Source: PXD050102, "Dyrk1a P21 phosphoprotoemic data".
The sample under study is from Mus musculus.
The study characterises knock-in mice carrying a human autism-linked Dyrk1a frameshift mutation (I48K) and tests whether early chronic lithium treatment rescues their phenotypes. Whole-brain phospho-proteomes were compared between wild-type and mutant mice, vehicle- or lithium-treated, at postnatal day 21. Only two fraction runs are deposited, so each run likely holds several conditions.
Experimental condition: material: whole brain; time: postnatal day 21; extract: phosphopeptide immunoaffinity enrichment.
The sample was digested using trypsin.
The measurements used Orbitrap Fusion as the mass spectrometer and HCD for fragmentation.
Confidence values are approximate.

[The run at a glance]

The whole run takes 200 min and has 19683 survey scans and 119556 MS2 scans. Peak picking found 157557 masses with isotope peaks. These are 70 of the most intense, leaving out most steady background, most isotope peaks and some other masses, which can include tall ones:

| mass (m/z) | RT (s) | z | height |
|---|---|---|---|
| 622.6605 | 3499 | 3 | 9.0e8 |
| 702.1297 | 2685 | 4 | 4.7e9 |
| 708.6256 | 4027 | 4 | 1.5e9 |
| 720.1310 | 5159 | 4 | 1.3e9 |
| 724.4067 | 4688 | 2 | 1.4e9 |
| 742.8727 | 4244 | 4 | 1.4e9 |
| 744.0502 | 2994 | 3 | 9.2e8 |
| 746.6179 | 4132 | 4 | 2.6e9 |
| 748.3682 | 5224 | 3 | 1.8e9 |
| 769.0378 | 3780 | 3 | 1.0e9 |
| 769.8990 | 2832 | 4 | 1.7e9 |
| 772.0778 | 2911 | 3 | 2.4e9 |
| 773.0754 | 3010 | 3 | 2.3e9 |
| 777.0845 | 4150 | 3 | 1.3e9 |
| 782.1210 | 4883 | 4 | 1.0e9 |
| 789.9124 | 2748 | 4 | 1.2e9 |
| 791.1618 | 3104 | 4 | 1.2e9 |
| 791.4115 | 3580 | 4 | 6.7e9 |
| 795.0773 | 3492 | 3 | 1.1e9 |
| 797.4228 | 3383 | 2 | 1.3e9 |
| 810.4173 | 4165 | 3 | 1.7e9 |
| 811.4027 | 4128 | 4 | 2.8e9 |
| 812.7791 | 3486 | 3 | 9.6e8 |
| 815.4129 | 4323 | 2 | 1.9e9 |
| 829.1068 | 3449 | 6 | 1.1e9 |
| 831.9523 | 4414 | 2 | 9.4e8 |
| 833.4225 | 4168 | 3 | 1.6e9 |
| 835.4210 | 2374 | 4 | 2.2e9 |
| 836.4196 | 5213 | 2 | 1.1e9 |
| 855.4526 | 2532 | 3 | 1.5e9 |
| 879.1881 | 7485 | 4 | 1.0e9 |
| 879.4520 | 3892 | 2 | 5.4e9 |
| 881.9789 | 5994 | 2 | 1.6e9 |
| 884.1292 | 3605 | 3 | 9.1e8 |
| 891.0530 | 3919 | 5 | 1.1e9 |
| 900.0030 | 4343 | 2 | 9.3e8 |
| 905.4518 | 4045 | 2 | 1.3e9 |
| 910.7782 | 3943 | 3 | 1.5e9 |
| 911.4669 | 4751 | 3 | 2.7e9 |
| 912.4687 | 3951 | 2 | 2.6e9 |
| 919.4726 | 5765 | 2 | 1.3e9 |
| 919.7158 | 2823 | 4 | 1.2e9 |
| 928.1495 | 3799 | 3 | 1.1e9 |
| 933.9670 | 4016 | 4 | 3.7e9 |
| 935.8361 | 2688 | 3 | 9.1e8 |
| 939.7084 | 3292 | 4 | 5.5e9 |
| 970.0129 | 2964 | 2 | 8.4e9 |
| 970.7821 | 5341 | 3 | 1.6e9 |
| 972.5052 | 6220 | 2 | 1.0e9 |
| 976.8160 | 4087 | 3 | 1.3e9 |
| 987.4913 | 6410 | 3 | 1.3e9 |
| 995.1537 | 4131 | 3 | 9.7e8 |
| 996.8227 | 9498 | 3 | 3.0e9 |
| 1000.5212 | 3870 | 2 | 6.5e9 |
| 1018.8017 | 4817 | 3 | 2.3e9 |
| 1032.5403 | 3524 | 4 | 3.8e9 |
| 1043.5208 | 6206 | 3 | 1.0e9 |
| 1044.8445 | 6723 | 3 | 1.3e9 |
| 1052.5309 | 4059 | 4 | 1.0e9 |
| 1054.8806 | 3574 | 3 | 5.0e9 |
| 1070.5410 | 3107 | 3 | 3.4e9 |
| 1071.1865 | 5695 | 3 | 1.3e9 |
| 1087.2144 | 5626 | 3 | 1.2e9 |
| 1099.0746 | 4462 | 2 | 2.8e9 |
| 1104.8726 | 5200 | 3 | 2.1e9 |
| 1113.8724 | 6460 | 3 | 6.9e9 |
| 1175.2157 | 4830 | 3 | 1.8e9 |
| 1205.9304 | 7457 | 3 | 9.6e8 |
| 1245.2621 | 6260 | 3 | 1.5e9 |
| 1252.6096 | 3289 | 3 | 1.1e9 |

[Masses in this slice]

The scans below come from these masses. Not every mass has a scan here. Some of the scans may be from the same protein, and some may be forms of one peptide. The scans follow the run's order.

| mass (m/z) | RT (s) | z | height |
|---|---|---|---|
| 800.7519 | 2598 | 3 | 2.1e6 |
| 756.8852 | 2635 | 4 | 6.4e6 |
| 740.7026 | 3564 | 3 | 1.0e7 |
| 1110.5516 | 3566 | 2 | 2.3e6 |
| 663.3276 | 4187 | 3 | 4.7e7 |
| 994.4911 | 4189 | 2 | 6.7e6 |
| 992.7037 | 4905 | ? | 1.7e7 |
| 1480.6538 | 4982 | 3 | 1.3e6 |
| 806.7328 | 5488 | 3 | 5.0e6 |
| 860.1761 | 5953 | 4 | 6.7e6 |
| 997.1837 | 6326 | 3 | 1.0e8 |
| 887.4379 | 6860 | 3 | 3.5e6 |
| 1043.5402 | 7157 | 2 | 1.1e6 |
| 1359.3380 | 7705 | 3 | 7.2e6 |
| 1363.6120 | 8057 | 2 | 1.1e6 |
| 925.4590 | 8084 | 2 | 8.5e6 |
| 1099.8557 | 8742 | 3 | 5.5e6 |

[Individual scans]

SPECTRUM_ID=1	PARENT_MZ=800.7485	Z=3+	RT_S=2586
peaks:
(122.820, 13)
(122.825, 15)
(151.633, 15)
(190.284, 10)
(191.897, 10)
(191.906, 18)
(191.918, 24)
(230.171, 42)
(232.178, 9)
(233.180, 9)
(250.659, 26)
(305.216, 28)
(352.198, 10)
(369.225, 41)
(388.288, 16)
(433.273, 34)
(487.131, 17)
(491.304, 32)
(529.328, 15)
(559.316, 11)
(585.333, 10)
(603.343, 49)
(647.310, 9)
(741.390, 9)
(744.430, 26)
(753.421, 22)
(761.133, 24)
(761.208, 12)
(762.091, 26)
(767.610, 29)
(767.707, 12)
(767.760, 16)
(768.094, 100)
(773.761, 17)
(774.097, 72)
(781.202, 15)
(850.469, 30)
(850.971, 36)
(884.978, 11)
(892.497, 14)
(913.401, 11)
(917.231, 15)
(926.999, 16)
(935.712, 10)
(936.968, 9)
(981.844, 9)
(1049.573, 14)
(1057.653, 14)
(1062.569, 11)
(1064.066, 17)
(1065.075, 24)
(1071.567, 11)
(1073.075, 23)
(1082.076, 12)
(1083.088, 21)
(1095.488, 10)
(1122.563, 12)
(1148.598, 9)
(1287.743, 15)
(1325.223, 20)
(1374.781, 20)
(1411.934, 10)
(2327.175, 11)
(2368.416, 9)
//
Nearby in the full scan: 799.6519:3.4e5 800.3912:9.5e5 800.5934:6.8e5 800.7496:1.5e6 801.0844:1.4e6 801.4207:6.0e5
Proposed peptides:
1. [TMTpro]-QTS[Phospho]PDISTEGAQK[TMTpro]PPR, high, 95%
What each peak is:
369.225  y3
1057.653  y7
529.328  y7++
1287.743  y9
1374.781  y10
744.430  y11++
850.469  y13++
433.273  b1
913.401  b5
352.198  y3-NH3
585.333  y8-NH3++
884.978  y14-H3PO4++
603.343  b3-H3PO4
768.094  p-H3PO4+++
305.216  tag ion
850.971  y13++ M+1

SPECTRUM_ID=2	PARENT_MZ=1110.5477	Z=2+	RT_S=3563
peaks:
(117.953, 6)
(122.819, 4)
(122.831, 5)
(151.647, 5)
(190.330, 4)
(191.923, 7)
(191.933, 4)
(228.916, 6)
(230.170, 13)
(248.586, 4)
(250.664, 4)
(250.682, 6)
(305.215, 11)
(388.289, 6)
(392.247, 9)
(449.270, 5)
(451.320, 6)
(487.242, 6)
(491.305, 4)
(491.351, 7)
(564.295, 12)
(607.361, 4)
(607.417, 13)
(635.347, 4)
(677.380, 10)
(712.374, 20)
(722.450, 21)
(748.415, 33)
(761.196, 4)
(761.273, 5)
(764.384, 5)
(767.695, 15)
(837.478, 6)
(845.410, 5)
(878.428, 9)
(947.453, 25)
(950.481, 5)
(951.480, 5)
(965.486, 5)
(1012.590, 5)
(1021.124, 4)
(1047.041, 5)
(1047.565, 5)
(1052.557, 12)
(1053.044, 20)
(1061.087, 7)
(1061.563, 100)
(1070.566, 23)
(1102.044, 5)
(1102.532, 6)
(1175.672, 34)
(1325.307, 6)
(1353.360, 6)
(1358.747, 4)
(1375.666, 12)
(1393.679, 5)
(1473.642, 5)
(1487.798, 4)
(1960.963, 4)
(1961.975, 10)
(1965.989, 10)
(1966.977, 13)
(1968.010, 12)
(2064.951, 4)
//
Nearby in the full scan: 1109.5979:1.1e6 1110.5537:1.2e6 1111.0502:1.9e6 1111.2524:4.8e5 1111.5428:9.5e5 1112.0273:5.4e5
Proposed peptides:
1. [TMTpro]-SGWENS[Phospho]PLQDDRK[TMTpro], very high, 99%
What each peak is:
451.320  y1
607.417  y2
722.450  y3
837.478  y4
1175.672  y7
392.247  b1
449.270  b2
635.347  b3
764.384  b4
878.428  b5
1358.747  y9-H3PO4
947.453  b6-H3PO4
607.361  a3
1061.563  p-H3PO4++
1102.044  p-NH3++
305.215  tag ion

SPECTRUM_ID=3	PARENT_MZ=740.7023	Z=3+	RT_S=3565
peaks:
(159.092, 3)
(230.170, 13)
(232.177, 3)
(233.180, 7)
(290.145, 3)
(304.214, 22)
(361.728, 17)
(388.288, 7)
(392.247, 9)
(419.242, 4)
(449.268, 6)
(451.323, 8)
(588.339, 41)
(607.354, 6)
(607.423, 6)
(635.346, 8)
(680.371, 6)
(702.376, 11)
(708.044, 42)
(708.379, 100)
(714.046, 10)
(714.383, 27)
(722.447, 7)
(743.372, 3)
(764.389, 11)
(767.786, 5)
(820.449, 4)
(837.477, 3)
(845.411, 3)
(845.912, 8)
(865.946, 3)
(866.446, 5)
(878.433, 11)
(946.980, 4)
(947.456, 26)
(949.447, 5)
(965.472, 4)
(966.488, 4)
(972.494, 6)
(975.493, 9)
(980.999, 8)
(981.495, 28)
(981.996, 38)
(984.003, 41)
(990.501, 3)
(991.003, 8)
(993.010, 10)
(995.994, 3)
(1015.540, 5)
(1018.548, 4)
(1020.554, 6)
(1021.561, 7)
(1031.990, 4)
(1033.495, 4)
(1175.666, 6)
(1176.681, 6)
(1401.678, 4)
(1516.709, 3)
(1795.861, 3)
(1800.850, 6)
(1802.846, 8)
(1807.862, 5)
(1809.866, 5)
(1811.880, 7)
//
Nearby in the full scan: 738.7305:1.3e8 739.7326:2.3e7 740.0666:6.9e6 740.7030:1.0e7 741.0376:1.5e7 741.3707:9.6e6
The same neutral mass as scan 2, in a different charge state and at about the same time. Recurring here: scan 2's b3, b4, b5, y1, y2, y3, y4 and y7.
Proposed peptides:
1. [TMTpro]-SGWENS[Phospho]PLQDDRK[TMTpro], very high, 99%
What each peak is:
451.323  y1
607.423  y2
304.214  y2++
722.447  y3
361.728  y3++
837.477  y4
419.242  y4++
1175.666  y7
588.339  y7++
392.247  b1
449.268  b2
635.346  b3
764.389  b4
878.433  b5
820.449  y4-NH3
865.946  y12-H3PO4++
947.456  b6-H3PO4
607.354  a3
708.044  p-H3PO4+++
159.092  W immonium
708.379  p-H3PO4+++ M+1
866.446  y12-H3PO4++ M+1

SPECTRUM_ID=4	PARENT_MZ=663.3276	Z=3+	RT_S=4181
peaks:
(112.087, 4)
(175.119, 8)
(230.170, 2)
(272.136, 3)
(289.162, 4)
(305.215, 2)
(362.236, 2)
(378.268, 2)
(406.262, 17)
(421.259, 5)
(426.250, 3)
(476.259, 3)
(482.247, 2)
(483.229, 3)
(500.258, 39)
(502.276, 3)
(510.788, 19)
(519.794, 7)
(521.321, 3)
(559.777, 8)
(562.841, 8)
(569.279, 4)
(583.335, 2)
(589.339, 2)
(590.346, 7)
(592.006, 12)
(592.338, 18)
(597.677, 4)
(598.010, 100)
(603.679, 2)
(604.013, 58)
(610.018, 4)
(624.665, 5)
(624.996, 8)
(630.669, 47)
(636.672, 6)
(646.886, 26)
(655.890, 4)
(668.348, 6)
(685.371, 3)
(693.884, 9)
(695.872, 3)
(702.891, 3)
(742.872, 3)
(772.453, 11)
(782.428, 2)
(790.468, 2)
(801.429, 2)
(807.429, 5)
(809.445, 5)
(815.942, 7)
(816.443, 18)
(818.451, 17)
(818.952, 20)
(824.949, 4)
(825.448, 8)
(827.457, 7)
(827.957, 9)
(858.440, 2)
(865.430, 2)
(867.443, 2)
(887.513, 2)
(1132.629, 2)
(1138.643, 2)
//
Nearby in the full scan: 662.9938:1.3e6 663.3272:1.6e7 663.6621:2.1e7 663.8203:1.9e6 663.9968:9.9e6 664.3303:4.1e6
Proposed peptides:
1. [TMTpro]-TPSIS[Phospho]PVRVS[Phospho]PNNR, very high, 98%
What each peak is:
175.119  y1
289.162  y2
500.258  y4
559.777  y9++
406.262  b1
590.346  b3
272.136  y2-NH3
482.247  y4-H2O
483.229  y4-NH3
569.279  y5-H3PO4
668.348  y6-H3PO4
510.788  y9-H3PO4++
742.872  y13-H3PO4++
772.453  b5-H3PO4
562.841  b8-H3PO4++
695.872  b10-H3PO4++
801.429  b12-H3PO4++
858.440  b13-H3PO4++
378.268  a1
630.669  p-H3PO4+++
112.087  R-NH3 immonium
305.215  tag ion

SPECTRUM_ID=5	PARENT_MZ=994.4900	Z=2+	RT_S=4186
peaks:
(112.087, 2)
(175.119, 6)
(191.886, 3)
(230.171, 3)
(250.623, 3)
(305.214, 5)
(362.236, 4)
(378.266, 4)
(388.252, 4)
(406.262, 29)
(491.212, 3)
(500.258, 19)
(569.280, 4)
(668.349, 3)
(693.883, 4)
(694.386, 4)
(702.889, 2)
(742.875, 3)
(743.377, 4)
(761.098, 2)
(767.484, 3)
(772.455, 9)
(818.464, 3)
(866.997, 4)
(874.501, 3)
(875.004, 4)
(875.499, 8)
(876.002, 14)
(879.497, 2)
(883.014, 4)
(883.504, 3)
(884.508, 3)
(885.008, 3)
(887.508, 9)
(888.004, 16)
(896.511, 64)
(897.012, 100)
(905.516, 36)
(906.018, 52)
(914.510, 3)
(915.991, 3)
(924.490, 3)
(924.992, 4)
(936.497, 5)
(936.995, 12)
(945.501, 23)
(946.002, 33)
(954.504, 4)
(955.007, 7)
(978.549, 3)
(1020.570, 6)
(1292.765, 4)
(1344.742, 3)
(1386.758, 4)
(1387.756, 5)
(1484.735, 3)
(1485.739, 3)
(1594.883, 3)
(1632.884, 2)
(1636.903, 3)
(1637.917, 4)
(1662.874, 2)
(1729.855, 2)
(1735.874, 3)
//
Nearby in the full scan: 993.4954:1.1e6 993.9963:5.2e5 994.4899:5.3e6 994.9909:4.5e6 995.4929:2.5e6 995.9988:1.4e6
Same neutral mass as scan 4, at another charge and at about the same time. Shared peaks include scan 4's b1, y1 and y4.
Proposed peptides:
1. [TMTpro]-TPSIS[Phospho]PVRVS[Phospho]PNNR, low, 55%
2. [TMTpro]-TPS[Phospho]ISPVRVS[Phospho]PNNR, very low, 30%
What each peak is (first sequence):
175.119  y1
500.258  y4
406.262  b1
569.280  y5-H3PO4
668.349  y6-H3PO4
1020.570  y9-H3PO4
1484.735  y13-H3PO4
742.875  y13-H3PO4++
772.455  b5-H3PO4
378.266  a1
945.501  p-H3PO4++
112.087  R-NH3 immonium
305.214  tag ion
743.377  y13-H3PO4++ M+1
946.002  p-H3PO4++ M+1
1485.739  y13-H3PO4 M+1

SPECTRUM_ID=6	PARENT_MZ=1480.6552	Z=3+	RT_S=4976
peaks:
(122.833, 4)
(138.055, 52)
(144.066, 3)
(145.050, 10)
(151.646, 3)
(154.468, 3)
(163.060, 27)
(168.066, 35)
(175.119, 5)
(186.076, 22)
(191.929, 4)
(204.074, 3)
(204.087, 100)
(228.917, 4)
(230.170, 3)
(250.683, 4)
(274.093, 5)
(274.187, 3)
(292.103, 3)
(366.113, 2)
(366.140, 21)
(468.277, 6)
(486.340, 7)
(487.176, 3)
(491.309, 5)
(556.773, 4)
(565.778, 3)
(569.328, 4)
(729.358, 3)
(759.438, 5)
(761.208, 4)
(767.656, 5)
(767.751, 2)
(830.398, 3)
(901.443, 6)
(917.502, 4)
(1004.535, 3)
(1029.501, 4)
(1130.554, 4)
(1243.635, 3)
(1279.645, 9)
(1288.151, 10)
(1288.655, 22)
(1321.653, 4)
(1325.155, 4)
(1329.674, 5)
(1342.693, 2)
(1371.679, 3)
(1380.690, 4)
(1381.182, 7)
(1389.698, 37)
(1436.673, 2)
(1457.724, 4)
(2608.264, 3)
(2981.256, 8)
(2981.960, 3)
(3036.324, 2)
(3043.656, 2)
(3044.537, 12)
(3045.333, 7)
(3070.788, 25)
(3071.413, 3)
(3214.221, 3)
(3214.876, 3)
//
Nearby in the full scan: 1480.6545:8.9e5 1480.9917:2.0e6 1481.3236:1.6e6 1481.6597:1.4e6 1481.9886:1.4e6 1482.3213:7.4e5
Proposed peptides:
1. [TMTpro]-YTC[Carbamidomethyl]TAQTIVDNSSASADLVVR, glycosylated (about 1865 Da of glycan, composition uncertain), high, 90%
What each peak is:
175.119  y1
274.187  y2
486.340  y4
759.438  y7
917.502  y9
1004.535  y10
468.277  b1
569.328  b2
729.358  b3
830.398  b4
901.443  b5
1029.501  b6
1130.554  b7
1243.635  b8
1342.693  b9
1457.724  b10
138.055  HexNAc fragment
144.066  HexNAc fragment
168.066  HexNAc-2H2O
186.076  HexNAc-H2O
204.087  HexNAc
366.140  HexHexNAc
1288.151  Y0++
1389.698  Y1++
1288.655  Y0++ M+1

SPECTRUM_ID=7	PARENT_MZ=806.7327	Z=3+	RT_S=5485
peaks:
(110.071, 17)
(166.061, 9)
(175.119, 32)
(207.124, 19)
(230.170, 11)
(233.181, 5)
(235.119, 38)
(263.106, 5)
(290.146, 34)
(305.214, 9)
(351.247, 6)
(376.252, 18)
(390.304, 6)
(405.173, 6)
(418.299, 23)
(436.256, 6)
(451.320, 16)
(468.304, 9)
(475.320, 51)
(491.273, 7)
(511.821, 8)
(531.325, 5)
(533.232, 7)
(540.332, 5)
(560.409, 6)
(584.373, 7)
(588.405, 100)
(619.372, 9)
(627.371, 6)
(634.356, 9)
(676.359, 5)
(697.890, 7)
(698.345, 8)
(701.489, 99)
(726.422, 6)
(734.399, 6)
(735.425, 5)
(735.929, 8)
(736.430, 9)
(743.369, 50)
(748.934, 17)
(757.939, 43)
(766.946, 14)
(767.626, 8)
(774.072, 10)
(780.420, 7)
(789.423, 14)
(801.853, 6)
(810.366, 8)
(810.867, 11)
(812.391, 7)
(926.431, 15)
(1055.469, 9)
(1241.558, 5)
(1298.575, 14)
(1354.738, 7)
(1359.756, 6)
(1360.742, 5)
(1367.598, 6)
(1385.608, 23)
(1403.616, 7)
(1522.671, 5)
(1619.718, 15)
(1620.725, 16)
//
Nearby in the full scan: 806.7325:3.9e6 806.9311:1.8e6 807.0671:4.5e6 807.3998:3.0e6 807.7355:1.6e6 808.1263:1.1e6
Proposed peptides:
1. [TMTpro]-AVIIPHSGWENS[Phospho]PLQDDR, very high, 99%
What each peak is:
175.119  y1
290.146  y2
405.173  y3
533.232  y4
743.369  y6
376.252  b1
475.320  b2
588.405  b3
701.489  b4
468.304  b6++
511.821  b7++
540.332  b8++
697.890  b10++
812.391  y7-H3PO4
926.431  y8-H3PO4
1055.469  y9-H3PO4
1241.558  y10-H3PO4
1298.575  y11-H3PO4
1385.608  y12-H3PO4
1522.671  y13-H3PO4
1619.718  y14-H3PO4
810.366  y14-H3PO4++
531.325  b8-H2O++
789.423  b12-H3PO4++
560.409  a3
774.072  p-H3PO4+++
207.124  int. PH-CO
235.119  int. PH
110.071  H immonium
305.214  tag ion
810.867  y14-H3PO4++ M+1
1620.725  y14-H3PO4 M+1

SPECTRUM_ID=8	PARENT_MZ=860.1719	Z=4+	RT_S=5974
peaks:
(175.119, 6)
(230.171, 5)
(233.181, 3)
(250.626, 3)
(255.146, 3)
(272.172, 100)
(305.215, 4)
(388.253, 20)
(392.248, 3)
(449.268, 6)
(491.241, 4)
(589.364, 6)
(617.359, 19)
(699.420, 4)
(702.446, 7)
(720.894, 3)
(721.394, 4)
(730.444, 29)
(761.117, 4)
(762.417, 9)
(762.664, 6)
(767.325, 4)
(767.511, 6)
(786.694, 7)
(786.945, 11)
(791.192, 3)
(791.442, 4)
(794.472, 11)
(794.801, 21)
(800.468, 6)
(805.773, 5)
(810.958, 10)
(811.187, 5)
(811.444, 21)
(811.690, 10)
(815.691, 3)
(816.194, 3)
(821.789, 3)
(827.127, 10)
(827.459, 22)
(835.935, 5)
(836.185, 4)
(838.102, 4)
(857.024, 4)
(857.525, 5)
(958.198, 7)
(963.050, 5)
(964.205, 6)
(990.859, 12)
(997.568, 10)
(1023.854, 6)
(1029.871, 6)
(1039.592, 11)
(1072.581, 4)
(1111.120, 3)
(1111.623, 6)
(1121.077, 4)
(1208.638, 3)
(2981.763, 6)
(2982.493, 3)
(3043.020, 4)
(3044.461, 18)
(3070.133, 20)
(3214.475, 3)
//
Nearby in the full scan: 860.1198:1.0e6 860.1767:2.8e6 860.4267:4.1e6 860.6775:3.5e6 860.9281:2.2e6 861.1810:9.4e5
Proposed peptides:
1. [TMTpro]-SGPALPPEGTLARS[Phospho]PS[Phospho]IDS[Phospho]IQK[TMTpro]DPR, moderate, 65%
2. [TMTpro]-SGPALPPEGT[Phospho]LARSPS[Phospho]IDS[Phospho]IQK[TMTpro]DPR, very low, 10%
3. [TMTpro]-SGPALPPEGT[Phospho]LARS[Phospho]PSIDS[Phospho]IQK[TMTpro]DPR, very low, 10%
4. [TMTpro]-SGPALPPEGT[Phospho]LARS[Phospho]PS[Phospho]IDSIQK[TMTpro]DPR, very low, 5%
What each peak is (first sequence):
175.119  y1
272.172  y2
392.248  b1
449.268  b2
617.359  b4
730.444  b5
255.146  y2-NH3
810.958  b14-H3PO4++
589.364  a4
702.446  a5
305.215  tag ion

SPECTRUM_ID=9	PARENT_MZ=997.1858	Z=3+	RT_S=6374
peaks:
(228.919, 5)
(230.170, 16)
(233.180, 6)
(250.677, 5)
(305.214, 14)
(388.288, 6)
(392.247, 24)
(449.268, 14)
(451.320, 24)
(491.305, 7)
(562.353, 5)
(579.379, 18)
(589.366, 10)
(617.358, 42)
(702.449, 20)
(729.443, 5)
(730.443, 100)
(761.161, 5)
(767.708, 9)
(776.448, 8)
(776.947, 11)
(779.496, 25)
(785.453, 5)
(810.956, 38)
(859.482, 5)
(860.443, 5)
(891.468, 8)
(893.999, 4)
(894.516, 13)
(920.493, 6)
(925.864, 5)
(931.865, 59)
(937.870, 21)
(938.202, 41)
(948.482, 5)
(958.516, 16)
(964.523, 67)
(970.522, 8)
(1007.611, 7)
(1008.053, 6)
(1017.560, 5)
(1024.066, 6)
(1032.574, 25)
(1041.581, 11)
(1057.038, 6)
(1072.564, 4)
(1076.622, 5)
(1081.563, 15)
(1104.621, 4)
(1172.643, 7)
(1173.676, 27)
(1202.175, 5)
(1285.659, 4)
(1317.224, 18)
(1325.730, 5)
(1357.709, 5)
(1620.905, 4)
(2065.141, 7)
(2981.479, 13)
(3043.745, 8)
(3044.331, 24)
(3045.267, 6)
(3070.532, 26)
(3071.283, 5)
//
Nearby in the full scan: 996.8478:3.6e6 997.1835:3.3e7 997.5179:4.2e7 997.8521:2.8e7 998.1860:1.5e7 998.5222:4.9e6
Proposed peptides:
1. [TMTpro]-SGPALPPEGTLARS[Phospho]PS[Phospho]IDSIQK[TMTpro], very high, 99%
What each peak is:
451.320  y1
579.379  y2
779.496  y4
894.516  y5
1007.611  y6
392.247  b1
449.268  b2
617.358  b4
730.443  b5
776.448  b13++
562.353  y2-NH3
1076.622  y7-H3PO4
1173.676  y8-H3PO4
1081.563  y17-H3PO4++
1620.905  b14-H3PO4
810.956  b14-H3PO4++
859.482  b15-H3PO4++
1057.038  b18-H3PO4++
589.366  a4
702.449  a5
964.523  p-H3PO4+++
305.214  tag ion
776.947  b13++ M+1

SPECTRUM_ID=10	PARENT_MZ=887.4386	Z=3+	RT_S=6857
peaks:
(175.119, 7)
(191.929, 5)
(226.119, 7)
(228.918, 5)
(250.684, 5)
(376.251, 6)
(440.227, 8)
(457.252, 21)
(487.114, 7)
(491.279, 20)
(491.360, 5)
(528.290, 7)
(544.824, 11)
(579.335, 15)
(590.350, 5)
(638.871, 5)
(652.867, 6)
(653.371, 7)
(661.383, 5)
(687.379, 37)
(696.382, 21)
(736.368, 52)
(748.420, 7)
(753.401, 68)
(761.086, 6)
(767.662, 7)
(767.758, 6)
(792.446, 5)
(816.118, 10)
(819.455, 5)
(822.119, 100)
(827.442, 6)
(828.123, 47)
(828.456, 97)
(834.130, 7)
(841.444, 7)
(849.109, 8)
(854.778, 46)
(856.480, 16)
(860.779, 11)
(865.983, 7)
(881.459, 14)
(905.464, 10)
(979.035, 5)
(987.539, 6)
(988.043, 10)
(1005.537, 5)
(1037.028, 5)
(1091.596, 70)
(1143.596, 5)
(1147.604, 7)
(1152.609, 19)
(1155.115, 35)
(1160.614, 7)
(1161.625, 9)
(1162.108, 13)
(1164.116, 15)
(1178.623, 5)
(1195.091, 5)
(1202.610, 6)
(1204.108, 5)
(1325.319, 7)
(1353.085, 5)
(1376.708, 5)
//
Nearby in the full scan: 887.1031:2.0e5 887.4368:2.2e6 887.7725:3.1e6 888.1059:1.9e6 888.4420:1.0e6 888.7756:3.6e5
Proposed peptides:
1. [TMTpro]-ADVASALRS[Phospho]FS[Phospho]PLQPGAAPQGR, very high, 98%
What each peak is:
175.119  y1
457.252  y4
528.290  y5
753.401  y8
881.459  y9
1091.596  y11
376.251  b1
491.279  b2
590.350  b3
661.383  b4
748.420  b5
819.455  b6
544.824  b8++
440.227  y4-NH3
736.368  y8-NH3
1160.614  y12-H3PO4
579.335  b9-H3PO4++
652.867  b10-H3PO4++
841.444  b13-H3PO4++
905.464  b14-H3PO4++
854.778  p-H3PO4+++
226.119  int. PGA
653.371  b10-H3PO4++ M+1
1161.625  y12-H3PO4 M+1

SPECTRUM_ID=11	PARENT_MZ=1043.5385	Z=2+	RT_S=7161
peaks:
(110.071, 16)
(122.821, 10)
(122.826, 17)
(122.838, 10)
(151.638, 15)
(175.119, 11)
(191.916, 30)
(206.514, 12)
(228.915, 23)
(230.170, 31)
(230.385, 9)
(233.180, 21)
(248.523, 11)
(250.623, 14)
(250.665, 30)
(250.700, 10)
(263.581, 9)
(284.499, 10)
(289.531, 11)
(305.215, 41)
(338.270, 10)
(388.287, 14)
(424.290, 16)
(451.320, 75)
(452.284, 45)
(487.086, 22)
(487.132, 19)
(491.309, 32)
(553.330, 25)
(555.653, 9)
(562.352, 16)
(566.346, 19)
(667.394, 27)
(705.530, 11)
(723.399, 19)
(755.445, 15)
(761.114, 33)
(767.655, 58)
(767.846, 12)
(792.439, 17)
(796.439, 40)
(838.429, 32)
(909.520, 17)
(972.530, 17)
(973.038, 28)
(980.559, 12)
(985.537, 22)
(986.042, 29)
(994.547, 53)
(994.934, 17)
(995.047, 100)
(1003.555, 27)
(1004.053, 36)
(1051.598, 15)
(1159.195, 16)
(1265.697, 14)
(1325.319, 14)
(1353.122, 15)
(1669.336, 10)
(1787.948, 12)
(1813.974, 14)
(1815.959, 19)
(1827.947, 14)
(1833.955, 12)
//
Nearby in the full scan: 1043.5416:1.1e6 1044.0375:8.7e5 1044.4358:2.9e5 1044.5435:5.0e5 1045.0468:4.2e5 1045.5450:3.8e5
Proposed peptides:
1. [TMTpro]-FTTS[Phospho]DVAAIETDK[TMTpro], high, 85%
2. [TMTpro]-FTT[Phospho]SDVAAIETDK[TMTpro], very low, 15%
What each peak is (first sequence):
451.320  y1
566.346  y2
667.394  y3
796.439  y4
909.520  y5
980.559  y6
1051.598  y7
1265.697  y9
452.284  b1
553.330  b2
723.399  b4-H3PO4
838.429  b5-H3PO4
424.290  a1
994.547  p-H3PO4++
305.215  tag ion
995.047  p-H3PO4++ M+1

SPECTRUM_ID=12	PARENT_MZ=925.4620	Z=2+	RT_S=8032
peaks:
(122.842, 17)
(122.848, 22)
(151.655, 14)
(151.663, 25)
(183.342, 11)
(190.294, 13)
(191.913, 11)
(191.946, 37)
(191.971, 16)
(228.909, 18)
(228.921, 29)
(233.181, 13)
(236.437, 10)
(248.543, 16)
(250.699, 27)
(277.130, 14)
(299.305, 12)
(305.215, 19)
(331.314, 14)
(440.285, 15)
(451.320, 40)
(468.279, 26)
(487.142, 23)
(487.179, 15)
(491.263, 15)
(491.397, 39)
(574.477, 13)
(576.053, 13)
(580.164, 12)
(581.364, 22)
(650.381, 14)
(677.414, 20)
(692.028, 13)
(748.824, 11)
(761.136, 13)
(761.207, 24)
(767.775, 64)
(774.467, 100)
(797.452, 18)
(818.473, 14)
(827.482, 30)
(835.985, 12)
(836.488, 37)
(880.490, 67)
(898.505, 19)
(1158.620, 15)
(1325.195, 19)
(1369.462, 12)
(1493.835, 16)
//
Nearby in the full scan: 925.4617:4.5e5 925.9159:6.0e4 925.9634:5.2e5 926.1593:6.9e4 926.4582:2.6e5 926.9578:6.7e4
Proposed peptides:
1. [TMTpro]-YLS[Phospho]FT[Phospho]PPEK[TMTpro], high, 90%
What each peak is:
451.320  y1
677.414  y3
774.467  y4
468.279  b1
581.364  b2
650.381  b3-H3PO4
797.452  b4-H3PO4
440.285  a1
305.215  tag ion

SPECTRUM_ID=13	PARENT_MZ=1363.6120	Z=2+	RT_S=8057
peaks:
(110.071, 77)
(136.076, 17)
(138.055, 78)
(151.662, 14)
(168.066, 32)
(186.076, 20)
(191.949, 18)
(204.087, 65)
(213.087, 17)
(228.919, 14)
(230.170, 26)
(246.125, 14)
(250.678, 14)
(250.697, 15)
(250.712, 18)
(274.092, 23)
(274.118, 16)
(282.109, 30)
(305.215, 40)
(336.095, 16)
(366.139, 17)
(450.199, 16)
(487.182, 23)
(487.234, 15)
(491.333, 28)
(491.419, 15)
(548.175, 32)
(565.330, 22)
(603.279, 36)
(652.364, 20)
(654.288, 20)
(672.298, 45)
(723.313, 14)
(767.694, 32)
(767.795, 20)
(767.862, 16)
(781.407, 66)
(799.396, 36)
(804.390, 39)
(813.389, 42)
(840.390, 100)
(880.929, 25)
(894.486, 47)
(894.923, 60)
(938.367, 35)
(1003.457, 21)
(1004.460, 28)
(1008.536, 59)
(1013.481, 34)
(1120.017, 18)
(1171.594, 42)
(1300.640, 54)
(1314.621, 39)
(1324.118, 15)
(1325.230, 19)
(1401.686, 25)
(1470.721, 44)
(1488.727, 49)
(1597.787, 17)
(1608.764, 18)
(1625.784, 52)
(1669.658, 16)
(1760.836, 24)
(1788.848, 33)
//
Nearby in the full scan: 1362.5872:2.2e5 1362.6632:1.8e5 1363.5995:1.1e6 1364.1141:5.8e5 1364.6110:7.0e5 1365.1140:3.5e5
Proposed peptides:
1. [TMTpro]-PYSELNYETSHYPAS[Phospho]PDSWV, very high, 99%
What each peak is:
603.279  y5
938.367  y8
565.330  b2
652.364  b3
781.407  b4
894.486  b5
1008.536  b6
1171.594  b7
1300.640  b8
1401.686  b9
1488.727  b10
1625.784  b11
813.389  b11++
1788.848  b12
894.923  b12++
672.298  y6-H3PO4
840.390  y8-H3PO4
1003.457  y9-H3PO4
1470.721  b10-H2O
1608.764  b11-NH3
804.390  b11-H2O++
1013.481  b15-H3PO4++
1597.787  a11
1314.621  p-H3PO4++
213.087  int. PD
246.125  int. SW-CO
274.118  int. SW
336.095  int. PAS[Phospho]
548.175  int. PAS[Phospho]PD
110.071  H immonium
136.076  Y immonium
305.215  tag ion

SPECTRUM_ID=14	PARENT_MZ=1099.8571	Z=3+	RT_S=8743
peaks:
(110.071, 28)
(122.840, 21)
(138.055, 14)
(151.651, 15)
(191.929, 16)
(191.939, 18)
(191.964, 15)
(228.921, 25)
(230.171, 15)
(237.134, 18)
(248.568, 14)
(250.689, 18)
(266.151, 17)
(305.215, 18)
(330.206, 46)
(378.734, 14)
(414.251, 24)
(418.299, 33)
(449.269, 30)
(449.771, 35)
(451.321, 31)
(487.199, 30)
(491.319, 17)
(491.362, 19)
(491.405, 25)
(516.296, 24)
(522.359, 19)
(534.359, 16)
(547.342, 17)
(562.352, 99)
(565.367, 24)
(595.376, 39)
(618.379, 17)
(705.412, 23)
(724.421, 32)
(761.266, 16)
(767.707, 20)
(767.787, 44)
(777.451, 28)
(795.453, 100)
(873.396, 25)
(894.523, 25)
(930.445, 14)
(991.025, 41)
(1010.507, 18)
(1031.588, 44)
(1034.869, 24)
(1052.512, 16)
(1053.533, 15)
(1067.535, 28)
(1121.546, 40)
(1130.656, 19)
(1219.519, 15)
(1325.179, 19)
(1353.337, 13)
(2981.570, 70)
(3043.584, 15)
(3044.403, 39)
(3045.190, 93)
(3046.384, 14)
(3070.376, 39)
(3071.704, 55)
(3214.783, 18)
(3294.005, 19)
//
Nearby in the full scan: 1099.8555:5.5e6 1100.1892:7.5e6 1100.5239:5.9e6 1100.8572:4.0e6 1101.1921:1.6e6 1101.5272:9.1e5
Proposed peptides:
1. [TMTpro]-LEASYS[Phospho]DS[Phospho]PPGEEDLLVHVAEGSK[TMTpro], high, 85%
2. [TMTpro]-LEASY[Phospho]SDS[Phospho]PPGEEDLLVHVAEGSK[TMTpro], very low, 10%
What each peak is (first sequence):
451.321  y1
595.376  y3
724.421  y4
795.453  y5
894.523  y6
1031.588  y7
516.296  y7++
1130.656  y8
991.025  y16++
418.299  b1
547.342  b2
618.379  b3
705.412  b4
777.451  y5-H2O
1219.519  b8-H3PO4
110.071  H immonium
305.215  tag ion

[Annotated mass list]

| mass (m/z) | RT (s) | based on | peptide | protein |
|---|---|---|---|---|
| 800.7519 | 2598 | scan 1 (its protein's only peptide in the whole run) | [TMTpro]-QTS[Phospho]PDISTEGAQK[TMTpro]PPR | Tango6 (rests on one peptide) |
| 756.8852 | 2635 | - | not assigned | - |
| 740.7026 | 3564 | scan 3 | [TMTpro]-SGWENS[Phospho]PLQDDRK[TMTpro] | Ctnnd2 |
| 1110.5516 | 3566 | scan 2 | [TMTpro]-SGWENS[Phospho]PLQDDRK[TMTpro] | Ctnnd2 |
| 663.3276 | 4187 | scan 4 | [TMTpro]-TPSIS[Phospho]PVRVS[Phospho]PNNR | Ctnnd2 |
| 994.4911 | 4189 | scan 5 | [TMTpro]-TPSIS[Phospho]PVRVS[Phospho]PNNR (site uncertain) | Ctnnd2 |
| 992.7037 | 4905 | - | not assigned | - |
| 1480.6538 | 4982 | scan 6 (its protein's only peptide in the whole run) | [TMTpro]-YTC[Carbamidomethyl]TAQTIVDNSSASADLVVR with an N-glycan of about 1865 Da, composition not settled | Cntn1 (rests on one peptide) |
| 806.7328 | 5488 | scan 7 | [TMTpro]-AVIIPHSGWENS[Phospho]PLQDDR | Ctnnd2 |
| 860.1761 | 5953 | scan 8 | [TMTpro]-SGPALPPEGTLARS[Phospho]PS[Phospho]IDS[Phospho]IQK[TMTpro]DPR (site uncertain) | Ctnnd2 |
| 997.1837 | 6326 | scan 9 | [TMTpro]-SGPALPPEGTLARS[Phospho]PS[Phospho]IDSIQK[TMTpro] | Ctnnd2 |
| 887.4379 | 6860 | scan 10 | [TMTpro]-ADVASALRS[Phospho]FS[Phospho]PLQPGAAPQGR | Atg9a |
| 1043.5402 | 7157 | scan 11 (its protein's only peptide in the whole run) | [TMTpro]-FTTS[Phospho]DVAAIETDK[TMTpro] (site uncertain) | Hk1 (rests on one peptide) |
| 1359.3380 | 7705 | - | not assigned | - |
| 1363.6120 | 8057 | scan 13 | [TMTpro]-PYSELNYETSHYPAS[Phospho]PDSWV | Ctnnd2 |
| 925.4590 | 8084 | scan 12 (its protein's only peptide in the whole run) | [TMTpro]-YLS[Phospho]FT[Phospho]PPEK[TMTpro] | Pak2 (rests on one peptide) |
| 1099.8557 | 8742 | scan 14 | [TMTpro]-LEASYS[Phospho]DS[Phospho]PPGEEDLLVHVAEGSK[TMTpro] (site uncertain) | Atg9a |

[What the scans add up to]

- Scans 2, 3, 4, 5, 7, 8, 9 and 13: 6 peptides of Catenin delta-2 (Ctnnd2, O35927). These scans cover residues 516-540, 682-700, 1078-1091 and 1228-1247 of its 1247 residues.
- Scans 10 and 14: 2 peptides of Autophagy-related protein 9A (Atg9a, Q68FE2). These scans cover residues 11-34 and 646-667 of its 839 residues.